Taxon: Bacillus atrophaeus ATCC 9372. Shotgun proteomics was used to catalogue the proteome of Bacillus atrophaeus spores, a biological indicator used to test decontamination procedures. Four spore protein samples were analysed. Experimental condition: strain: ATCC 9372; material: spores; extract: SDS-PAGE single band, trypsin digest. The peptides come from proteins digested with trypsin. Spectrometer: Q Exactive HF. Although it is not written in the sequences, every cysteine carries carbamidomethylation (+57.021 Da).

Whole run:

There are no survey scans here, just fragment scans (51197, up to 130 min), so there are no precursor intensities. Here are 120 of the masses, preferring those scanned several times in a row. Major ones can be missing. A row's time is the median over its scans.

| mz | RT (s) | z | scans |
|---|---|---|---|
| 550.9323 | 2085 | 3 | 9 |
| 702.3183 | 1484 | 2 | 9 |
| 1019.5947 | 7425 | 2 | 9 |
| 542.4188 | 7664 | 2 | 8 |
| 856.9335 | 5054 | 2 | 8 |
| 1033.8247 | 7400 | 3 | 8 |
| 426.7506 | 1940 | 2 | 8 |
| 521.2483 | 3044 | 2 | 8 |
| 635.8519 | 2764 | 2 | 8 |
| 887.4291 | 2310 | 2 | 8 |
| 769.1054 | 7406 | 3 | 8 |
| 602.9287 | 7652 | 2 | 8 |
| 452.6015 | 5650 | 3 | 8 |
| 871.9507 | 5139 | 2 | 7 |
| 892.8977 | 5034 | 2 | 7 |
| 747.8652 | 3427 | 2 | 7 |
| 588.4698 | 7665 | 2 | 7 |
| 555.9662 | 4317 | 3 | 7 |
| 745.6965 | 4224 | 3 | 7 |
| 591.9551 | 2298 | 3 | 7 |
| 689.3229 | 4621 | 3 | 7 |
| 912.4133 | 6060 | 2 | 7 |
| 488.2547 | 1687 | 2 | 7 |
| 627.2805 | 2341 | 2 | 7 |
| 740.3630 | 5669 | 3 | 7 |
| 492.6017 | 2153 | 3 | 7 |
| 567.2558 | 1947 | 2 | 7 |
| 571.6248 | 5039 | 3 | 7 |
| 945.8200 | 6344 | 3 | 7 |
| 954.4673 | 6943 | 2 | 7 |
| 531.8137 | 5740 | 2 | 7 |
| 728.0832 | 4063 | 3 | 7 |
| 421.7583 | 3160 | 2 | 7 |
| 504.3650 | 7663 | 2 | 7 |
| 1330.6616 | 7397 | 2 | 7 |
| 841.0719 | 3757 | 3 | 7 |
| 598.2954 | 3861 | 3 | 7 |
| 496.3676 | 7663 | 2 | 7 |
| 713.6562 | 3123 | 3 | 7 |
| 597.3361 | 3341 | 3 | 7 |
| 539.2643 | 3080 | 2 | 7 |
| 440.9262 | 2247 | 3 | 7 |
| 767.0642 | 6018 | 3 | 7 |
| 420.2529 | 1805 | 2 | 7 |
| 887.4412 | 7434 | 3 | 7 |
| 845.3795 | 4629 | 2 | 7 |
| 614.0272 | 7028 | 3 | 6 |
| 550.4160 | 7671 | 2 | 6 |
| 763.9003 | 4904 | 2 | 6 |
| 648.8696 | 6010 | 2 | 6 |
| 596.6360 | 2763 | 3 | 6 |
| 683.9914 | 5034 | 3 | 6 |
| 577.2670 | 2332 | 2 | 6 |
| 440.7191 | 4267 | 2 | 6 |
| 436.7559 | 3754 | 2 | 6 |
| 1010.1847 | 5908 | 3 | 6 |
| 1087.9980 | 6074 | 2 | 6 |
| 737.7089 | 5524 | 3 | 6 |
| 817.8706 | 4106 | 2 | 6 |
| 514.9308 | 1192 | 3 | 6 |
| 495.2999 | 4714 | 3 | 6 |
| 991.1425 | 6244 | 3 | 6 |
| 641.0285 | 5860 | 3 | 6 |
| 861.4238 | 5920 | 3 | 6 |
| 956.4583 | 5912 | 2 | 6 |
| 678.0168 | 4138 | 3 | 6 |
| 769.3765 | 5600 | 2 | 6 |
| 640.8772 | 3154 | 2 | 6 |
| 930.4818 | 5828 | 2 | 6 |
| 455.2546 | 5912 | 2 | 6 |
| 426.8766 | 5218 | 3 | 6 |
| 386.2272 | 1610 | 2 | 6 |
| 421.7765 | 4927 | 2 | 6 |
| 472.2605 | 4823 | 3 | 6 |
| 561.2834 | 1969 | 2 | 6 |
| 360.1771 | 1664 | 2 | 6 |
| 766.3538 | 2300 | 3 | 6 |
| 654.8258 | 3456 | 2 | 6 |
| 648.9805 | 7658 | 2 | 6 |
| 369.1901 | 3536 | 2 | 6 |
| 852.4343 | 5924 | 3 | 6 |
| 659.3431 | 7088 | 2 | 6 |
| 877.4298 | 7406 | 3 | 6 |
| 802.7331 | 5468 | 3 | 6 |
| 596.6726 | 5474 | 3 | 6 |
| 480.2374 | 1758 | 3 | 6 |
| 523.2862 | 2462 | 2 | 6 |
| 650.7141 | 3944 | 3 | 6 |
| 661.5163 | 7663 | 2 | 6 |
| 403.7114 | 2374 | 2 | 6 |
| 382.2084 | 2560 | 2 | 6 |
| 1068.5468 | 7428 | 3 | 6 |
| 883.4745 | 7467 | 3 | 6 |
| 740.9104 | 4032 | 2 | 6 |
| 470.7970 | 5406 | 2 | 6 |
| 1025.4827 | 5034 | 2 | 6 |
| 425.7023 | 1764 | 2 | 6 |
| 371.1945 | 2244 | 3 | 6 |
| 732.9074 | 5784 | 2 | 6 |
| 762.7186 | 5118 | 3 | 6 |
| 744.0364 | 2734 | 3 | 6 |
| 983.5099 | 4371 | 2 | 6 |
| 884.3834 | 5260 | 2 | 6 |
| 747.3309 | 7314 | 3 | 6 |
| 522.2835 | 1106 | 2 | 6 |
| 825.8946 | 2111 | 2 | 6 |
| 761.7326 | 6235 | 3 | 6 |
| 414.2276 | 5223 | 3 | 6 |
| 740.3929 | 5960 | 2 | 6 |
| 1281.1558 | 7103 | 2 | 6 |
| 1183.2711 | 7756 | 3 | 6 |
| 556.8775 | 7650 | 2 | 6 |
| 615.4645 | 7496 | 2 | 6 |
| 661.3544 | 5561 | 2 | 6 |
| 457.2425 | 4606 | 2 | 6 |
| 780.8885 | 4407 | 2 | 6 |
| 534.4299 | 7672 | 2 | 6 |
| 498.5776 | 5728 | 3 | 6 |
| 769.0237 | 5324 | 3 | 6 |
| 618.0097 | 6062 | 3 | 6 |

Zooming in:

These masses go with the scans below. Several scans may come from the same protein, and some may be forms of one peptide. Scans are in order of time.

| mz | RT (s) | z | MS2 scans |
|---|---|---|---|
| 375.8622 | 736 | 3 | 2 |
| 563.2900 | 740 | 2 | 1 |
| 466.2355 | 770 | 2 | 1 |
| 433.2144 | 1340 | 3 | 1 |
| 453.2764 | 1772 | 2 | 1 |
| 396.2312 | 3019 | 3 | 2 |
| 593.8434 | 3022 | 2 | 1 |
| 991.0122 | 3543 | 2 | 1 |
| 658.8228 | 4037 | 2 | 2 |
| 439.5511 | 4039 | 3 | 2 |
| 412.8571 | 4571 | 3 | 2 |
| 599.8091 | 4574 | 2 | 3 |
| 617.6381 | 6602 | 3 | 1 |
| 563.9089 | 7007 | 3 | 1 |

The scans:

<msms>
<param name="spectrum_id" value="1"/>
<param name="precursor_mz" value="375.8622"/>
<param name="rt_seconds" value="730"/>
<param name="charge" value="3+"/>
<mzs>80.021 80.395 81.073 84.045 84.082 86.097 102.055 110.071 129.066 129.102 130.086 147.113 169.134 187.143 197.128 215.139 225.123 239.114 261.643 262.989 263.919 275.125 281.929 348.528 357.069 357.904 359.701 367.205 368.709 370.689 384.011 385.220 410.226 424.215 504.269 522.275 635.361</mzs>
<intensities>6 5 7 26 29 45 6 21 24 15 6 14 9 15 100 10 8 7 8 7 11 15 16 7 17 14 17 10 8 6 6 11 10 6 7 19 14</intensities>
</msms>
Peak annotations:
147.113,y1
385.220,y3
522.275,y4
261.643,y4++
635.361,y5
368.709,y6++
129.102,y1-H2O
130.086,y1-NH3
367.205,y3-H2O
504.269,y4-H2O
359.701,y6-H2O++
225.123,b2-H2O
102.055,a1
215.139,a2
84.045,Imm-E-H2O
84.082,Imm-K-NH3
86.097,Imm-L/I
110.071,Imm-H
Best match: EIM[Oxidation]TLHHTK
Confidence: secure
Source protein: superoxide dismutase (BATR1942_08335, A0ABM5LXD3)

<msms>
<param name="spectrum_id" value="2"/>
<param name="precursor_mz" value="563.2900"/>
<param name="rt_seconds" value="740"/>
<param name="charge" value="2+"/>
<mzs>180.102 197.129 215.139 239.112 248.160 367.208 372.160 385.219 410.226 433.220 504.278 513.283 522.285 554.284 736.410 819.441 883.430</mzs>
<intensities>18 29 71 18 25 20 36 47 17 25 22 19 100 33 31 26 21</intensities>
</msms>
Peak annotations:
248.160,y2
385.219,y3
736.410,y6
367.208,y3-H2O
819.441,y7-CH4SO
433.220,y7-H2O++
372.160,b3-H2O
215.139,a2
554.284,precursor-H2O++
239.112,int HT
Best match: EIM[Oxidation]TLHHTK
Confidence: secure
Source protein: superoxide dismutase (BATR1942_08335, A0ABM5LXD3)

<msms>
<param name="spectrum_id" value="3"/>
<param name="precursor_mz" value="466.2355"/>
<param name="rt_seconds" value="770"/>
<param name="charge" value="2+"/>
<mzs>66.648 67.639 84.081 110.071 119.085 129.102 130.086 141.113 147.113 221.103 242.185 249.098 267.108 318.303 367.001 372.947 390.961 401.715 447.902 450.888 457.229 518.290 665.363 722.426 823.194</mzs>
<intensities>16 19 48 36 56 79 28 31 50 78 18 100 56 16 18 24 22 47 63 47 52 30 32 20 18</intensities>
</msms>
Peak annotations:
147.113,y1
518.290,y5
665.363,y6
401.715,y7++
267.108,b2
129.102,y1-H2O
130.086,y1-NH3
249.098,b2-H2O
457.229,precursor-H2O++
84.081,Imm-K-NH3
110.071,Imm-H
Best match: EHFTQAAK
Confidence: secure
Source protein: superoxide dismutase (BATR1942_08335, A0ABM5LXD3)

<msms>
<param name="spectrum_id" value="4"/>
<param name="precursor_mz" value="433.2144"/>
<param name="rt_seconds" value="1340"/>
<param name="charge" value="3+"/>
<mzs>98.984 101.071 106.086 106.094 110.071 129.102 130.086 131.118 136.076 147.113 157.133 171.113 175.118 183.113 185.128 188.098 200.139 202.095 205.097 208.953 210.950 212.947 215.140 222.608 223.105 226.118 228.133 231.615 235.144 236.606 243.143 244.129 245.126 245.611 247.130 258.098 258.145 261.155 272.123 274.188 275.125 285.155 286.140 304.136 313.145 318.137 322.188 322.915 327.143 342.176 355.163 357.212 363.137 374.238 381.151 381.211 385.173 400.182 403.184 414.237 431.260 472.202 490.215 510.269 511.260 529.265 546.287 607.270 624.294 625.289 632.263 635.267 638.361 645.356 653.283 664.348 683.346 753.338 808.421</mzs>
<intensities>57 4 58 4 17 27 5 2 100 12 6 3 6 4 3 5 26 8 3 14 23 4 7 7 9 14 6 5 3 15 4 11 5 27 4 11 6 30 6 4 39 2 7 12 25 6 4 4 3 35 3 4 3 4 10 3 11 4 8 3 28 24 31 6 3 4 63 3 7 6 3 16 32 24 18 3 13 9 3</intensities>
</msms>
Peak annotations:
147.113,y1
261.155,y2
374.238,y3
431.260,y4
546.287,y5
645.356,y6
808.421,y7
275.125,b2
403.184,b3
202.095,b3++
490.215,b4
245.611,b4++
653.283,b5
327.143,b5++
129.102,y1-H2O
130.086,y1-NH3
243.143,y2-H2O
244.129,y2-NH3
357.212,y3-NH3
414.237,y4-NH3
529.265,y5-NH3
385.173,b3-H2O
472.202,b4-H2O
236.606,b4-H2O++
635.267,b5-H2O
318.137,b5-H2O++
247.130,a2
171.113,int GL
200.139,int LN-CO
228.133,int LN
272.123,int VDG
285.155,int GLN
286.140,int DGL
400.182,int DGLN
101.071,Imm-Q
110.071,Imm-H
136.076,Imm-Y
Best match: HHQSYVDGLNK
Confidence: secure
Source protein: superoxide dismutase (BATR1942_08335, A0ABM5LXD3)

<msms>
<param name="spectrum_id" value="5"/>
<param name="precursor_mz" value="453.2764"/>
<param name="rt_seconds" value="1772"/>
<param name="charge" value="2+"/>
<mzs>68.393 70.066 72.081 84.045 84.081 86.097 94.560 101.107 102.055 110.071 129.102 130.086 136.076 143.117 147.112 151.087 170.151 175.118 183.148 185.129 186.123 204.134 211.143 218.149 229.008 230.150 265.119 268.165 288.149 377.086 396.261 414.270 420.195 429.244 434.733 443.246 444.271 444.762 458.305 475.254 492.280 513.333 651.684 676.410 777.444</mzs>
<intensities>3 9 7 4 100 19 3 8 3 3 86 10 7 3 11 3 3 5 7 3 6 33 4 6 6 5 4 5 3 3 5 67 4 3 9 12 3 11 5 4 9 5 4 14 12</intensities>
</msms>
Peak annotations:
147.112,y1
204.134,y2
414.270,y4
513.333,y5
676.410,y6
777.444,y7
230.150,b2
492.280,b4
129.102,y1-H2O
130.086,y1-NH3
186.123,y2-H2O
396.261,y4-H2O
475.254,b4-NH3
101.107,a1
444.271,precursor-H2O++
444.762,precursor-NH3++
183.148,int PI-CO
211.143,int PI
265.119,int TY
268.165,int PIG
70.066,Imm-P
72.081,Imm-V
84.081,Imm-K-NH3
86.097,Imm-L/I
136.076,Imm-Y
Best match: KTYVPIGK
Confidence: secure
Source protein: superoxide dismutase (BATR1942_08335, A0ABM5LXD3)

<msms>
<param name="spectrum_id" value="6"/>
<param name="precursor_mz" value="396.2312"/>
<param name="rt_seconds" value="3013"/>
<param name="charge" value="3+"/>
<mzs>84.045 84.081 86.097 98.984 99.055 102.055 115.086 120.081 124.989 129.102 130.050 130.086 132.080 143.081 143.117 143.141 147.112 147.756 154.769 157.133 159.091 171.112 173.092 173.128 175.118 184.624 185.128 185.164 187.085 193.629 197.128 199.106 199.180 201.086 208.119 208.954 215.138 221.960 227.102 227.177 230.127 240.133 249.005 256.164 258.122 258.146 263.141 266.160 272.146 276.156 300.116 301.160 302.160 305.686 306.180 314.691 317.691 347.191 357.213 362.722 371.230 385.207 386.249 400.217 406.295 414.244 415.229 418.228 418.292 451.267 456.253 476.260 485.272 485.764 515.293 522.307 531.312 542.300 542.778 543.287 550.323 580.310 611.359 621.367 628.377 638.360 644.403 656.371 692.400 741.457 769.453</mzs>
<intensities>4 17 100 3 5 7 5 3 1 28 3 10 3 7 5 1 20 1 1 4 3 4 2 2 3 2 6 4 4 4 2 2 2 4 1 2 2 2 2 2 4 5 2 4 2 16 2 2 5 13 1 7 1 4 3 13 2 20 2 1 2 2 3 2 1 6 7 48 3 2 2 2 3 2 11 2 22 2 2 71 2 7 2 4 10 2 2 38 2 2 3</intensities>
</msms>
Peak annotations:
147.112,y1
276.156,y2
347.191,y3
418.228,y4
531.312,y5
266.160,y5++
550.323,y10++
301.160,b3
414.244,b4
543.287,b5
272.146,b5++
656.371,b6
769.453,b7
129.102,y1-H2O
130.086,y1-NH3
258.146,y2-H2O
400.217,y4-H2O
263.141,b5-H2O++
638.360,b6-H2O
386.249,a4
515.293,a5
628.377,a6
741.457,a7
115.086,int AA-CO
143.081,int AA
157.133,int LA-CO
173.092,int AE-CO
185.128,int LA
199.180,int IL-CO
201.086,int AE
227.177,int IL
256.164,int LAA
385.207,int LAAE
456.253,int GRLE
84.045,Imm-E-H2O
84.081,Imm-K-NH3
86.097,Imm-L/I
102.055,Imm-E
Best match: SGRLEILAAEK
Confidence: secure
Source protein: superoxide dismutase (BATR1942_08335, A0ABM5LXD3)

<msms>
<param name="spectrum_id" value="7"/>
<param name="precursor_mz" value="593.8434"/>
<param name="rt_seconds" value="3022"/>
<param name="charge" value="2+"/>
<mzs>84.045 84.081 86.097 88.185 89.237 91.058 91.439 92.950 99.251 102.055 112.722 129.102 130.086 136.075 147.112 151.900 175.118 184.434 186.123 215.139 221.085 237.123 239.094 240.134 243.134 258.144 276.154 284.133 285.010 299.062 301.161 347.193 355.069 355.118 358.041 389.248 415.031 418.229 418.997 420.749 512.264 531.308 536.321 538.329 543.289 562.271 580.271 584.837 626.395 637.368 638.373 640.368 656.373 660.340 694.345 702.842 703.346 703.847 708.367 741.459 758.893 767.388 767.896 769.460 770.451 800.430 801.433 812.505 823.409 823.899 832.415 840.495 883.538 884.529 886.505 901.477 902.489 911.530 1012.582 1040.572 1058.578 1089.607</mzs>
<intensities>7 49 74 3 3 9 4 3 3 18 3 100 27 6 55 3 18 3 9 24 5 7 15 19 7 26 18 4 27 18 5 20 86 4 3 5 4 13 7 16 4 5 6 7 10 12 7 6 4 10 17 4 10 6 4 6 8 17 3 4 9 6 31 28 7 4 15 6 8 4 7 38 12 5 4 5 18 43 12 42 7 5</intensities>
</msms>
Same neutral mass as scan 6, in a different charge state and at about the same time. Recurring here: that scan's b5, b6, b7, y1, y2, y3, y4 and y5.
Peak annotations:
147.112,y1
276.154,y2
347.193,y3
418.229,y4
531.308,y5
301.161,b3
543.289,b5
656.373,b6
769.460,b7
840.495,b8
420.749,b8++
911.530,b9
1040.572,b10
129.102,y1-H2O
130.086,y1-NH3
258.144,y2-H2O
626.395,y6-H2O
284.133,b3-NH3
741.459,a7
883.538,a9
1012.582,a10
584.837,precursor-H2O++
84.045,Imm-E-H2O
84.081,Imm-K-NH3
86.097,Imm-L/I
102.055,Imm-E
Best match: SGRLEILAAEK
Confidence: secure
Source protein: superoxide dismutase (BATR1942_08335, A0ABM5LXD3)

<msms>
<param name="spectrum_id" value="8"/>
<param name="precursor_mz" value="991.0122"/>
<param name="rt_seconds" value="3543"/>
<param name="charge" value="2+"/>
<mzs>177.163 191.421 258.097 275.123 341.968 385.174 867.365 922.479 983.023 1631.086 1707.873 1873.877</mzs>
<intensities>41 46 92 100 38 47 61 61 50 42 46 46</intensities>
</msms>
Peak annotations:
922.479,y16++
275.123,b2
867.365,b7
385.174,b3-H2O
Best match: HHQSYVDGLNKAELELK
Confidence: uncertain
Source protein: superoxide dismutase (BATR1942_08335, A0ABM5LXD3), if the peptide is right

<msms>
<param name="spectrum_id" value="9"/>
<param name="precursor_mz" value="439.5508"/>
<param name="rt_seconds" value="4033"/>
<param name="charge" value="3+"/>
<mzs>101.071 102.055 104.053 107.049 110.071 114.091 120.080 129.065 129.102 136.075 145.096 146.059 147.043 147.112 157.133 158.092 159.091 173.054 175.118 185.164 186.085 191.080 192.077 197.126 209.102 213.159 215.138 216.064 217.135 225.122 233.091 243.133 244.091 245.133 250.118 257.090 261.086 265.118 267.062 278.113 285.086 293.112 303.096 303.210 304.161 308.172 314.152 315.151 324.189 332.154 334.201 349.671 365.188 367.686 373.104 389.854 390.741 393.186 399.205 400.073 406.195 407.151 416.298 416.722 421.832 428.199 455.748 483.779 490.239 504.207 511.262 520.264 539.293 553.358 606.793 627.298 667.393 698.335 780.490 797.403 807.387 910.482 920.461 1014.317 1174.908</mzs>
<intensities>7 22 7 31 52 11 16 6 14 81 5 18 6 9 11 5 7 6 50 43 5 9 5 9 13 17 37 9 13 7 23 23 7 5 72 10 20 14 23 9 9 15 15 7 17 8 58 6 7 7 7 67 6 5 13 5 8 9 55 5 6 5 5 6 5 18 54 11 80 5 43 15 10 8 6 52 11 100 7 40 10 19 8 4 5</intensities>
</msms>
Peak annotations:
175.118,y1
304.161,y2
490.239,y3
627.298,y4
314.152,y4++
698.335,y5
349.671,y5++
797.403,y6
399.205,y6++
910.482,y7
455.748,y7++
520.264,y8++
278.113,b2
407.151,b3
158.092,y1-NH3
511.262,y8-H2O++
261.086,b2-NH3
250.118,a2
185.164,int LV-CO
209.102,int AH
213.159,int LV
215.138,int EL-CO
225.122,int EL-H2O
243.133,int EL
265.118,int YE-CO
293.112,int YE
308.172,int VAH
406.195,int YEL
102.055,Imm-E
110.071,Imm-H
136.075,Imm-Y
159.091,Imm-W
Best match: NYELVAHWER
Confidence: secure
Source protein: superoxide dismutase (BATR1942_08335, A0ABM5LXD3)

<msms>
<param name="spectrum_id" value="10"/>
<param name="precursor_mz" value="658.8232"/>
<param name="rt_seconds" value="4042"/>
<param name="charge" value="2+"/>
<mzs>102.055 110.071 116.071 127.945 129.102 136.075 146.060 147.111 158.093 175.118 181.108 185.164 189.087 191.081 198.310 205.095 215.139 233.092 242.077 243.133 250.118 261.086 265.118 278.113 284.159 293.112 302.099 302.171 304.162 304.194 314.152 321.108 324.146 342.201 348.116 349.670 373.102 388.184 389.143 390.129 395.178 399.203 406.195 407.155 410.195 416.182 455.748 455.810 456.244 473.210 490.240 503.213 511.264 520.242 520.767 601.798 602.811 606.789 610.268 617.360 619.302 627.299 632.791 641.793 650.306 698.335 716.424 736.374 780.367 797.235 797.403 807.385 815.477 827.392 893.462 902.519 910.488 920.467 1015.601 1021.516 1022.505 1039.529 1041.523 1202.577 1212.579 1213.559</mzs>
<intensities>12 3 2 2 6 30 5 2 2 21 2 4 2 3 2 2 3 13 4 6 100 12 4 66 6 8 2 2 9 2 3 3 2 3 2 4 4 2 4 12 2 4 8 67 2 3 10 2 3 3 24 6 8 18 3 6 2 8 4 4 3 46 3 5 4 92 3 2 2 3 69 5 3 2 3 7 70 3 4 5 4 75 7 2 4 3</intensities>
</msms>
The same neutral mass as scan 9, in a different charge state and at about the same time. Recurring here: scan 9's y3, y4, y5, y5++, y6, y6++, y7 and y7++.
Peak annotations:
175.118,y1
304.162,y2
490.240,y3
627.299,y4
698.335,y5
349.670,y5++
797.403,y6
399.203,y6++
910.488,y7
455.748,y7++
1039.529,y8
1202.577,y9
601.798,y9++
278.113,b2
407.155,b3
520.242,b4
619.302,b5
827.392,b7
158.093,y1-NH3
473.210,y3-NH3
610.268,y4-NH3
780.367,y6-NH3
893.462,y7-NH3
1021.516,y8-H2O
1022.505,y8-NH3
511.264,y8-H2O++
261.086,b2-NH3
389.143,b3-H2O
390.129,b3-NH3
503.213,b4-NH3
250.118,a2
650.306,precursor-NH3++
215.139,int EL-CO
243.133,int EL
265.118,int YE-CO
293.112,int YE
324.146,int HW
342.201,int ELV
388.184,int YEL-H2O
406.195,int YEL
102.055,Imm-E
110.071,Imm-H
136.075,Imm-Y
Best match: NYELVAHWER
Confidence: secure
Source protein: superoxide dismutase (BATR1942_08335, A0ABM5LXD3)

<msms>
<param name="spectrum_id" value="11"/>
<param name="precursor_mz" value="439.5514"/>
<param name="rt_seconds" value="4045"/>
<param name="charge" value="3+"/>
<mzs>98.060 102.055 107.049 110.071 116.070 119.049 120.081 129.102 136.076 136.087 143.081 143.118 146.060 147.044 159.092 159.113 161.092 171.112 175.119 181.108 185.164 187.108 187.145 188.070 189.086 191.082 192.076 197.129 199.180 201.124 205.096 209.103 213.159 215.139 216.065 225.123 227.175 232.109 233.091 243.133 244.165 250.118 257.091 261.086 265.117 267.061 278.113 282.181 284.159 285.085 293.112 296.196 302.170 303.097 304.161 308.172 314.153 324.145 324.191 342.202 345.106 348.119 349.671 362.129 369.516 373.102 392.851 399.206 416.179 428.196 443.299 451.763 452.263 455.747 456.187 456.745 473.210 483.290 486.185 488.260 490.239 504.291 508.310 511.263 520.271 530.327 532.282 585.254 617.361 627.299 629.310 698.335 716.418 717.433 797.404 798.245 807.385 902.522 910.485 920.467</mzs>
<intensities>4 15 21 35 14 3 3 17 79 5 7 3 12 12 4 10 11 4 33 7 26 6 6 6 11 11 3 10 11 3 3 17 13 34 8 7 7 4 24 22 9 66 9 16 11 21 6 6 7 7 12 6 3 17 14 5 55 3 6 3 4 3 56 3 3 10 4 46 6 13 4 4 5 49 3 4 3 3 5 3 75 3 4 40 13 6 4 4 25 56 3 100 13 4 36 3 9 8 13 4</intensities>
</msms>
Same neutral mass as scan 10, in a different charge state and at about the same time. Recurring here: scan 10's y3, y4, y5, y5++, y6, y6++, y7 and y7++.
Peak annotations:
175.119,y1
304.161,y2
490.239,y3
627.299,y4
314.153,y4++
698.335,y5
349.671,y5++
797.404,y6
399.206,y6++
910.485,y7
455.747,y7++
520.271,y8++
278.113,b2
473.210,y3-NH3
511.263,y8-H2O++
261.086,b2-NH3
250.118,a2
143.118,int VA-CO
171.112,int VA
181.108,int AH-CO
185.164,int LV-CO
209.103,int AH
213.159,int LV
215.139,int EL-CO
225.123,int EL-H2O
243.133,int EL
265.117,int YE-CO
293.112,int YE
308.172,int VAH
324.145,int HW
324.191,int ELV-H2O
342.202,int ELV
102.055,Imm-E
110.071,Imm-H
136.076,Imm-Y
159.092,Imm-W
Best match: NYELVAHWER
Confidence: secure
Source protein: superoxide dismutase (BATR1942_08335, A0ABM5LXD3)
Looks chimeric with: STLLSVVSSAKPK (3+, m/z 439.60): b2 189.086, y2 244.165, b3 302.170, y4 443.299, y5 530.327, y6 617.361, y9 902.522

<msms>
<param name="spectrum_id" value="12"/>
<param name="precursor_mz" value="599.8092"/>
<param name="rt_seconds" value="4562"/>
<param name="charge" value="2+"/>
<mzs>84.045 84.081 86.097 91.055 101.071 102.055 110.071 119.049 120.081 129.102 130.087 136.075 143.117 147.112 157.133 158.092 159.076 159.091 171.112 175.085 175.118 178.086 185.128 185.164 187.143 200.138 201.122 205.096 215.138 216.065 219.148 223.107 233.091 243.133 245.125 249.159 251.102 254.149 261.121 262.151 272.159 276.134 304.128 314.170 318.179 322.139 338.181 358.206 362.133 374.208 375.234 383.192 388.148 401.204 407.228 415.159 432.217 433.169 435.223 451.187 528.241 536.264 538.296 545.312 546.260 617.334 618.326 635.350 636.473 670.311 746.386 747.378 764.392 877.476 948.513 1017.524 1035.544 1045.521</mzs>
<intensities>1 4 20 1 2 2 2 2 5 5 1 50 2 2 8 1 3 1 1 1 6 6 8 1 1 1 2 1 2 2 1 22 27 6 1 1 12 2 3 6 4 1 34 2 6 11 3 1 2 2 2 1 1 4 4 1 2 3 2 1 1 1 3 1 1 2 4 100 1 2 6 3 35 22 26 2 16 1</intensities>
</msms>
Peak annotations:
175.118,y1
262.151,y2
375.234,y3
538.296,y4
635.350,y5
318.179,y5++
764.392,y6
877.476,y7
948.513,y8
1035.544,y9
251.102,b2
322.139,b3
435.223,b4
158.092,y1-NH3
245.125,y2-NH3
358.206,y3-NH3
617.334,y5-H2O
618.326,y5-NH3
746.386,y6-H2O
233.091,b2-H2O
304.128,b3-H2O
546.260,b5-H2O
223.107,a2
407.228,a4
157.133,int AL-CO
159.076,int SA
185.128,int AL
201.122,int IS
215.138,int LE-CO
243.133,int LE
254.149,int SAL-H2O
261.121,int PY
272.159,int SAL
314.170,int ALE
374.208,int PYI
401.204,int SALE
84.045,Imm-E-H2O
86.097,Imm-L/I
102.055,Imm-E
136.075,Imm-Y
Best match: YSALEPYISR
Confidence: secure
Source protein: superoxide dismutase (BATR1942_08335, A0ABM5LXD3)

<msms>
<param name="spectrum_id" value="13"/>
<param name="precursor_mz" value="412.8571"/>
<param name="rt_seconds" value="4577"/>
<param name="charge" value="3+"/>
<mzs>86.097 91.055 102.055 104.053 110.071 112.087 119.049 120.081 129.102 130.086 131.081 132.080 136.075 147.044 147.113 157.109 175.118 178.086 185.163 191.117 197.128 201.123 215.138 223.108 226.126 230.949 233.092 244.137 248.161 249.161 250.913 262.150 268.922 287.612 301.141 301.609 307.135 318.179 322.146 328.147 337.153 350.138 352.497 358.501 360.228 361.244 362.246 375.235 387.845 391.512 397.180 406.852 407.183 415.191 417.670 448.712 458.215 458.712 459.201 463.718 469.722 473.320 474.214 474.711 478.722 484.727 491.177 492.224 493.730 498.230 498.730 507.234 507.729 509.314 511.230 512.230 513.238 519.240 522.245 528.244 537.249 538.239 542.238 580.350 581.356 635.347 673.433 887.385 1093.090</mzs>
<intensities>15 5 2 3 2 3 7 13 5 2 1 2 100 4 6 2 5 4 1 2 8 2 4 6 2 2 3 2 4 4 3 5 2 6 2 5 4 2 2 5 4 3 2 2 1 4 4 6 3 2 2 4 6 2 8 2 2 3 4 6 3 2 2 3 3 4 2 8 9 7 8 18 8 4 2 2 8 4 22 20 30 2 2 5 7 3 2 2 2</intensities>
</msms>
Relative to scan 12, this peptide measures about 37.95 Da heavier. Shared peaks include scan 12's y1, y2, y3, y5 and y5++.
Peak annotations:
175.118,y1
262.150,y2
375.235,y3
635.347,y5
318.179,y5++
458.215,y7++
493.730,y8++
537.249,y9++
358.501,y9+++
157.109,y1-H2O
244.137,y2-H2O
484.727,y8-H2O++
528.244,y9-H2O++
233.092,b2-H2O
223.108,a2
406.852,precursor-H2O+++
407.183,precursor-NH3+++
201.123,int IS
86.097,Imm-L/I
112.087,Imm-R-NH3
136.075,Imm-Y
Best match: YSALEPYISR with a calcium ion in place of two protons (+37.947 Da) (unlocalised)
Confidence: probable
Source protein: superoxide dismutase (BATR1942_08335, A0ABM5LXD3)

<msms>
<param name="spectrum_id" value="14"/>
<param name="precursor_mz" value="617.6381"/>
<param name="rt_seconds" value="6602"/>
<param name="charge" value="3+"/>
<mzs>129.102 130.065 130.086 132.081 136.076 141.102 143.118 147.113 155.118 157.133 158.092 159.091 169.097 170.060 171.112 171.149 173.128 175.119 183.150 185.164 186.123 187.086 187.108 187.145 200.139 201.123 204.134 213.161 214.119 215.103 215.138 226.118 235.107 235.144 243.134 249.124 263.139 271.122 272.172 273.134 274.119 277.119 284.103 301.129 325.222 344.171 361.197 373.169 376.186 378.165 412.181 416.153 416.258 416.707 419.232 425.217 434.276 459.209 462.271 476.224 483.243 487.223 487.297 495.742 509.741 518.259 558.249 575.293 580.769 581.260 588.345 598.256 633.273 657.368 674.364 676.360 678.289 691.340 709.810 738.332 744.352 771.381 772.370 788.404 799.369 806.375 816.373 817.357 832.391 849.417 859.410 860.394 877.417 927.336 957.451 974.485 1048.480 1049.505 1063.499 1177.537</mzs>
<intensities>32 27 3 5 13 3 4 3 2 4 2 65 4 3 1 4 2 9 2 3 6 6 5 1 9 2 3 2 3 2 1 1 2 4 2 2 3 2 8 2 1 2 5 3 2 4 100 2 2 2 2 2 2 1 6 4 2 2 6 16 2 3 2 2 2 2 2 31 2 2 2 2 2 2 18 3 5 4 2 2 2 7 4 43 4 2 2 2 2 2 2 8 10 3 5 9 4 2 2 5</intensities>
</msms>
Peak annotations:
175.119,y1
361.197,y2
476.224,y3
575.293,y4
674.364,y5
788.404,y6
974.485,y7
200.139,b2
462.271,b4
691.340,b6
877.417,b7
1063.499,b8
1177.537,b9
158.092,y1-NH3
344.171,y2-NH3
771.381,y6-NH3
957.451,y7-NH3
859.410,b7-H2O
860.394,b7-NH3
434.276,a4
186.123,int NV-CO
187.108,int VD-CO
214.119,int NV
215.103,int VD
235.144,int YV-CO
263.139,int YV
273.134,int NW-CO
301.129,int NW
373.169,int WW
378.165,int YVD
136.076,Imm-Y
159.091,Imm-W
Best match: AKYVDNWWNVVDWR
Confidence: secure
Source protein: superoxide dismutase (BATR1942_08335, A0ABM5LXD3)

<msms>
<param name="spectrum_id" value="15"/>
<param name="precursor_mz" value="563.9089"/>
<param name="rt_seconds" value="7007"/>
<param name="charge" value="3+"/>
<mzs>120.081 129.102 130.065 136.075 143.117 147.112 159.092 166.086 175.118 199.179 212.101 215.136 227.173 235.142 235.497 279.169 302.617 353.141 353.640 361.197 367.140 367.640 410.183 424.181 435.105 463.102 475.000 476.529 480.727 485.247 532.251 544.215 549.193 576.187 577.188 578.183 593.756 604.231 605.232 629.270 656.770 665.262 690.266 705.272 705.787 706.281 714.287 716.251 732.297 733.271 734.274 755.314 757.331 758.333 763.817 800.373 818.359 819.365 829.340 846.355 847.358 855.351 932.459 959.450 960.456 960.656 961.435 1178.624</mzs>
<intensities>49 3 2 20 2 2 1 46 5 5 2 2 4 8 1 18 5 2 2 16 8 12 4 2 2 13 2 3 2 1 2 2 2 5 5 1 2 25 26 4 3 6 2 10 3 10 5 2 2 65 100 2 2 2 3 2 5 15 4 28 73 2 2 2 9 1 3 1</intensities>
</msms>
Peak annotations: no assignments
Best match: no confident match

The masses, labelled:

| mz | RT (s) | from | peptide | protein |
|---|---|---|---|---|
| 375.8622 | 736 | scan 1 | EIM[Oxidation]TLHHTK | superoxide dismutase (A0ABM5LXD3) |
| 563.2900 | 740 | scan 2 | EIM[Oxidation]TLHHTK | superoxide dismutase (A0ABM5LXD3) |
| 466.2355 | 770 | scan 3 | EHFTQAAK | superoxide dismutase (A0ABM5LXD3) |
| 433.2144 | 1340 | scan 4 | HHQSYVDGLNK | superoxide dismutase (A0ABM5LXD3) |
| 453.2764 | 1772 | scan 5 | KTYVPIGK | superoxide dismutase (A0ABM5LXD3) |
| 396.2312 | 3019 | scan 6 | SGRLEILAAEK | superoxide dismutase (A0ABM5LXD3) |
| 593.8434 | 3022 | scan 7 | SGRLEILAAEK | superoxide dismutase (A0ABM5LXD3) |
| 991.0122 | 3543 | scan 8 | HHQSYVDGLNKAELELK (uncertain) | superoxide dismutase (A0ABM5LXD3), if the peptide is right |
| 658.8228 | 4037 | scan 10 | NYELVAHWER | superoxide dismutase (A0ABM5LXD3) |
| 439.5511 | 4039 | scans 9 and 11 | NYELVAHWER | superoxide dismutase (A0ABM5LXD3) |
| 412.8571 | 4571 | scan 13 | YSALEPYISR with a calcium ion in place of two protons (+37.947 Da); the site is not settled | superoxide dismutase (A0ABM5LXD3) |
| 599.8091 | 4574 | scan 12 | YSALEPYISR | superoxide dismutase (A0ABM5LXD3) |
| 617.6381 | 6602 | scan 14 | AKYVDNWWNVVDWR | superoxide dismutase (A0ABM5LXD3) |
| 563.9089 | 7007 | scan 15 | unknown | - |

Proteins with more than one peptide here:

- Scans 1, 2, 3, 4, 5, 6, 7, 9, 10, 11, 12, 13 and 14: 8 peptides of superoxide dismutase (BATR1942_08335, A0ABM5LXD3). These scans cover residues 72-79, 89-118, 131-140, 187-194, 210-220 and 251-264 of its 281 residues. Scan 8 may belong here too.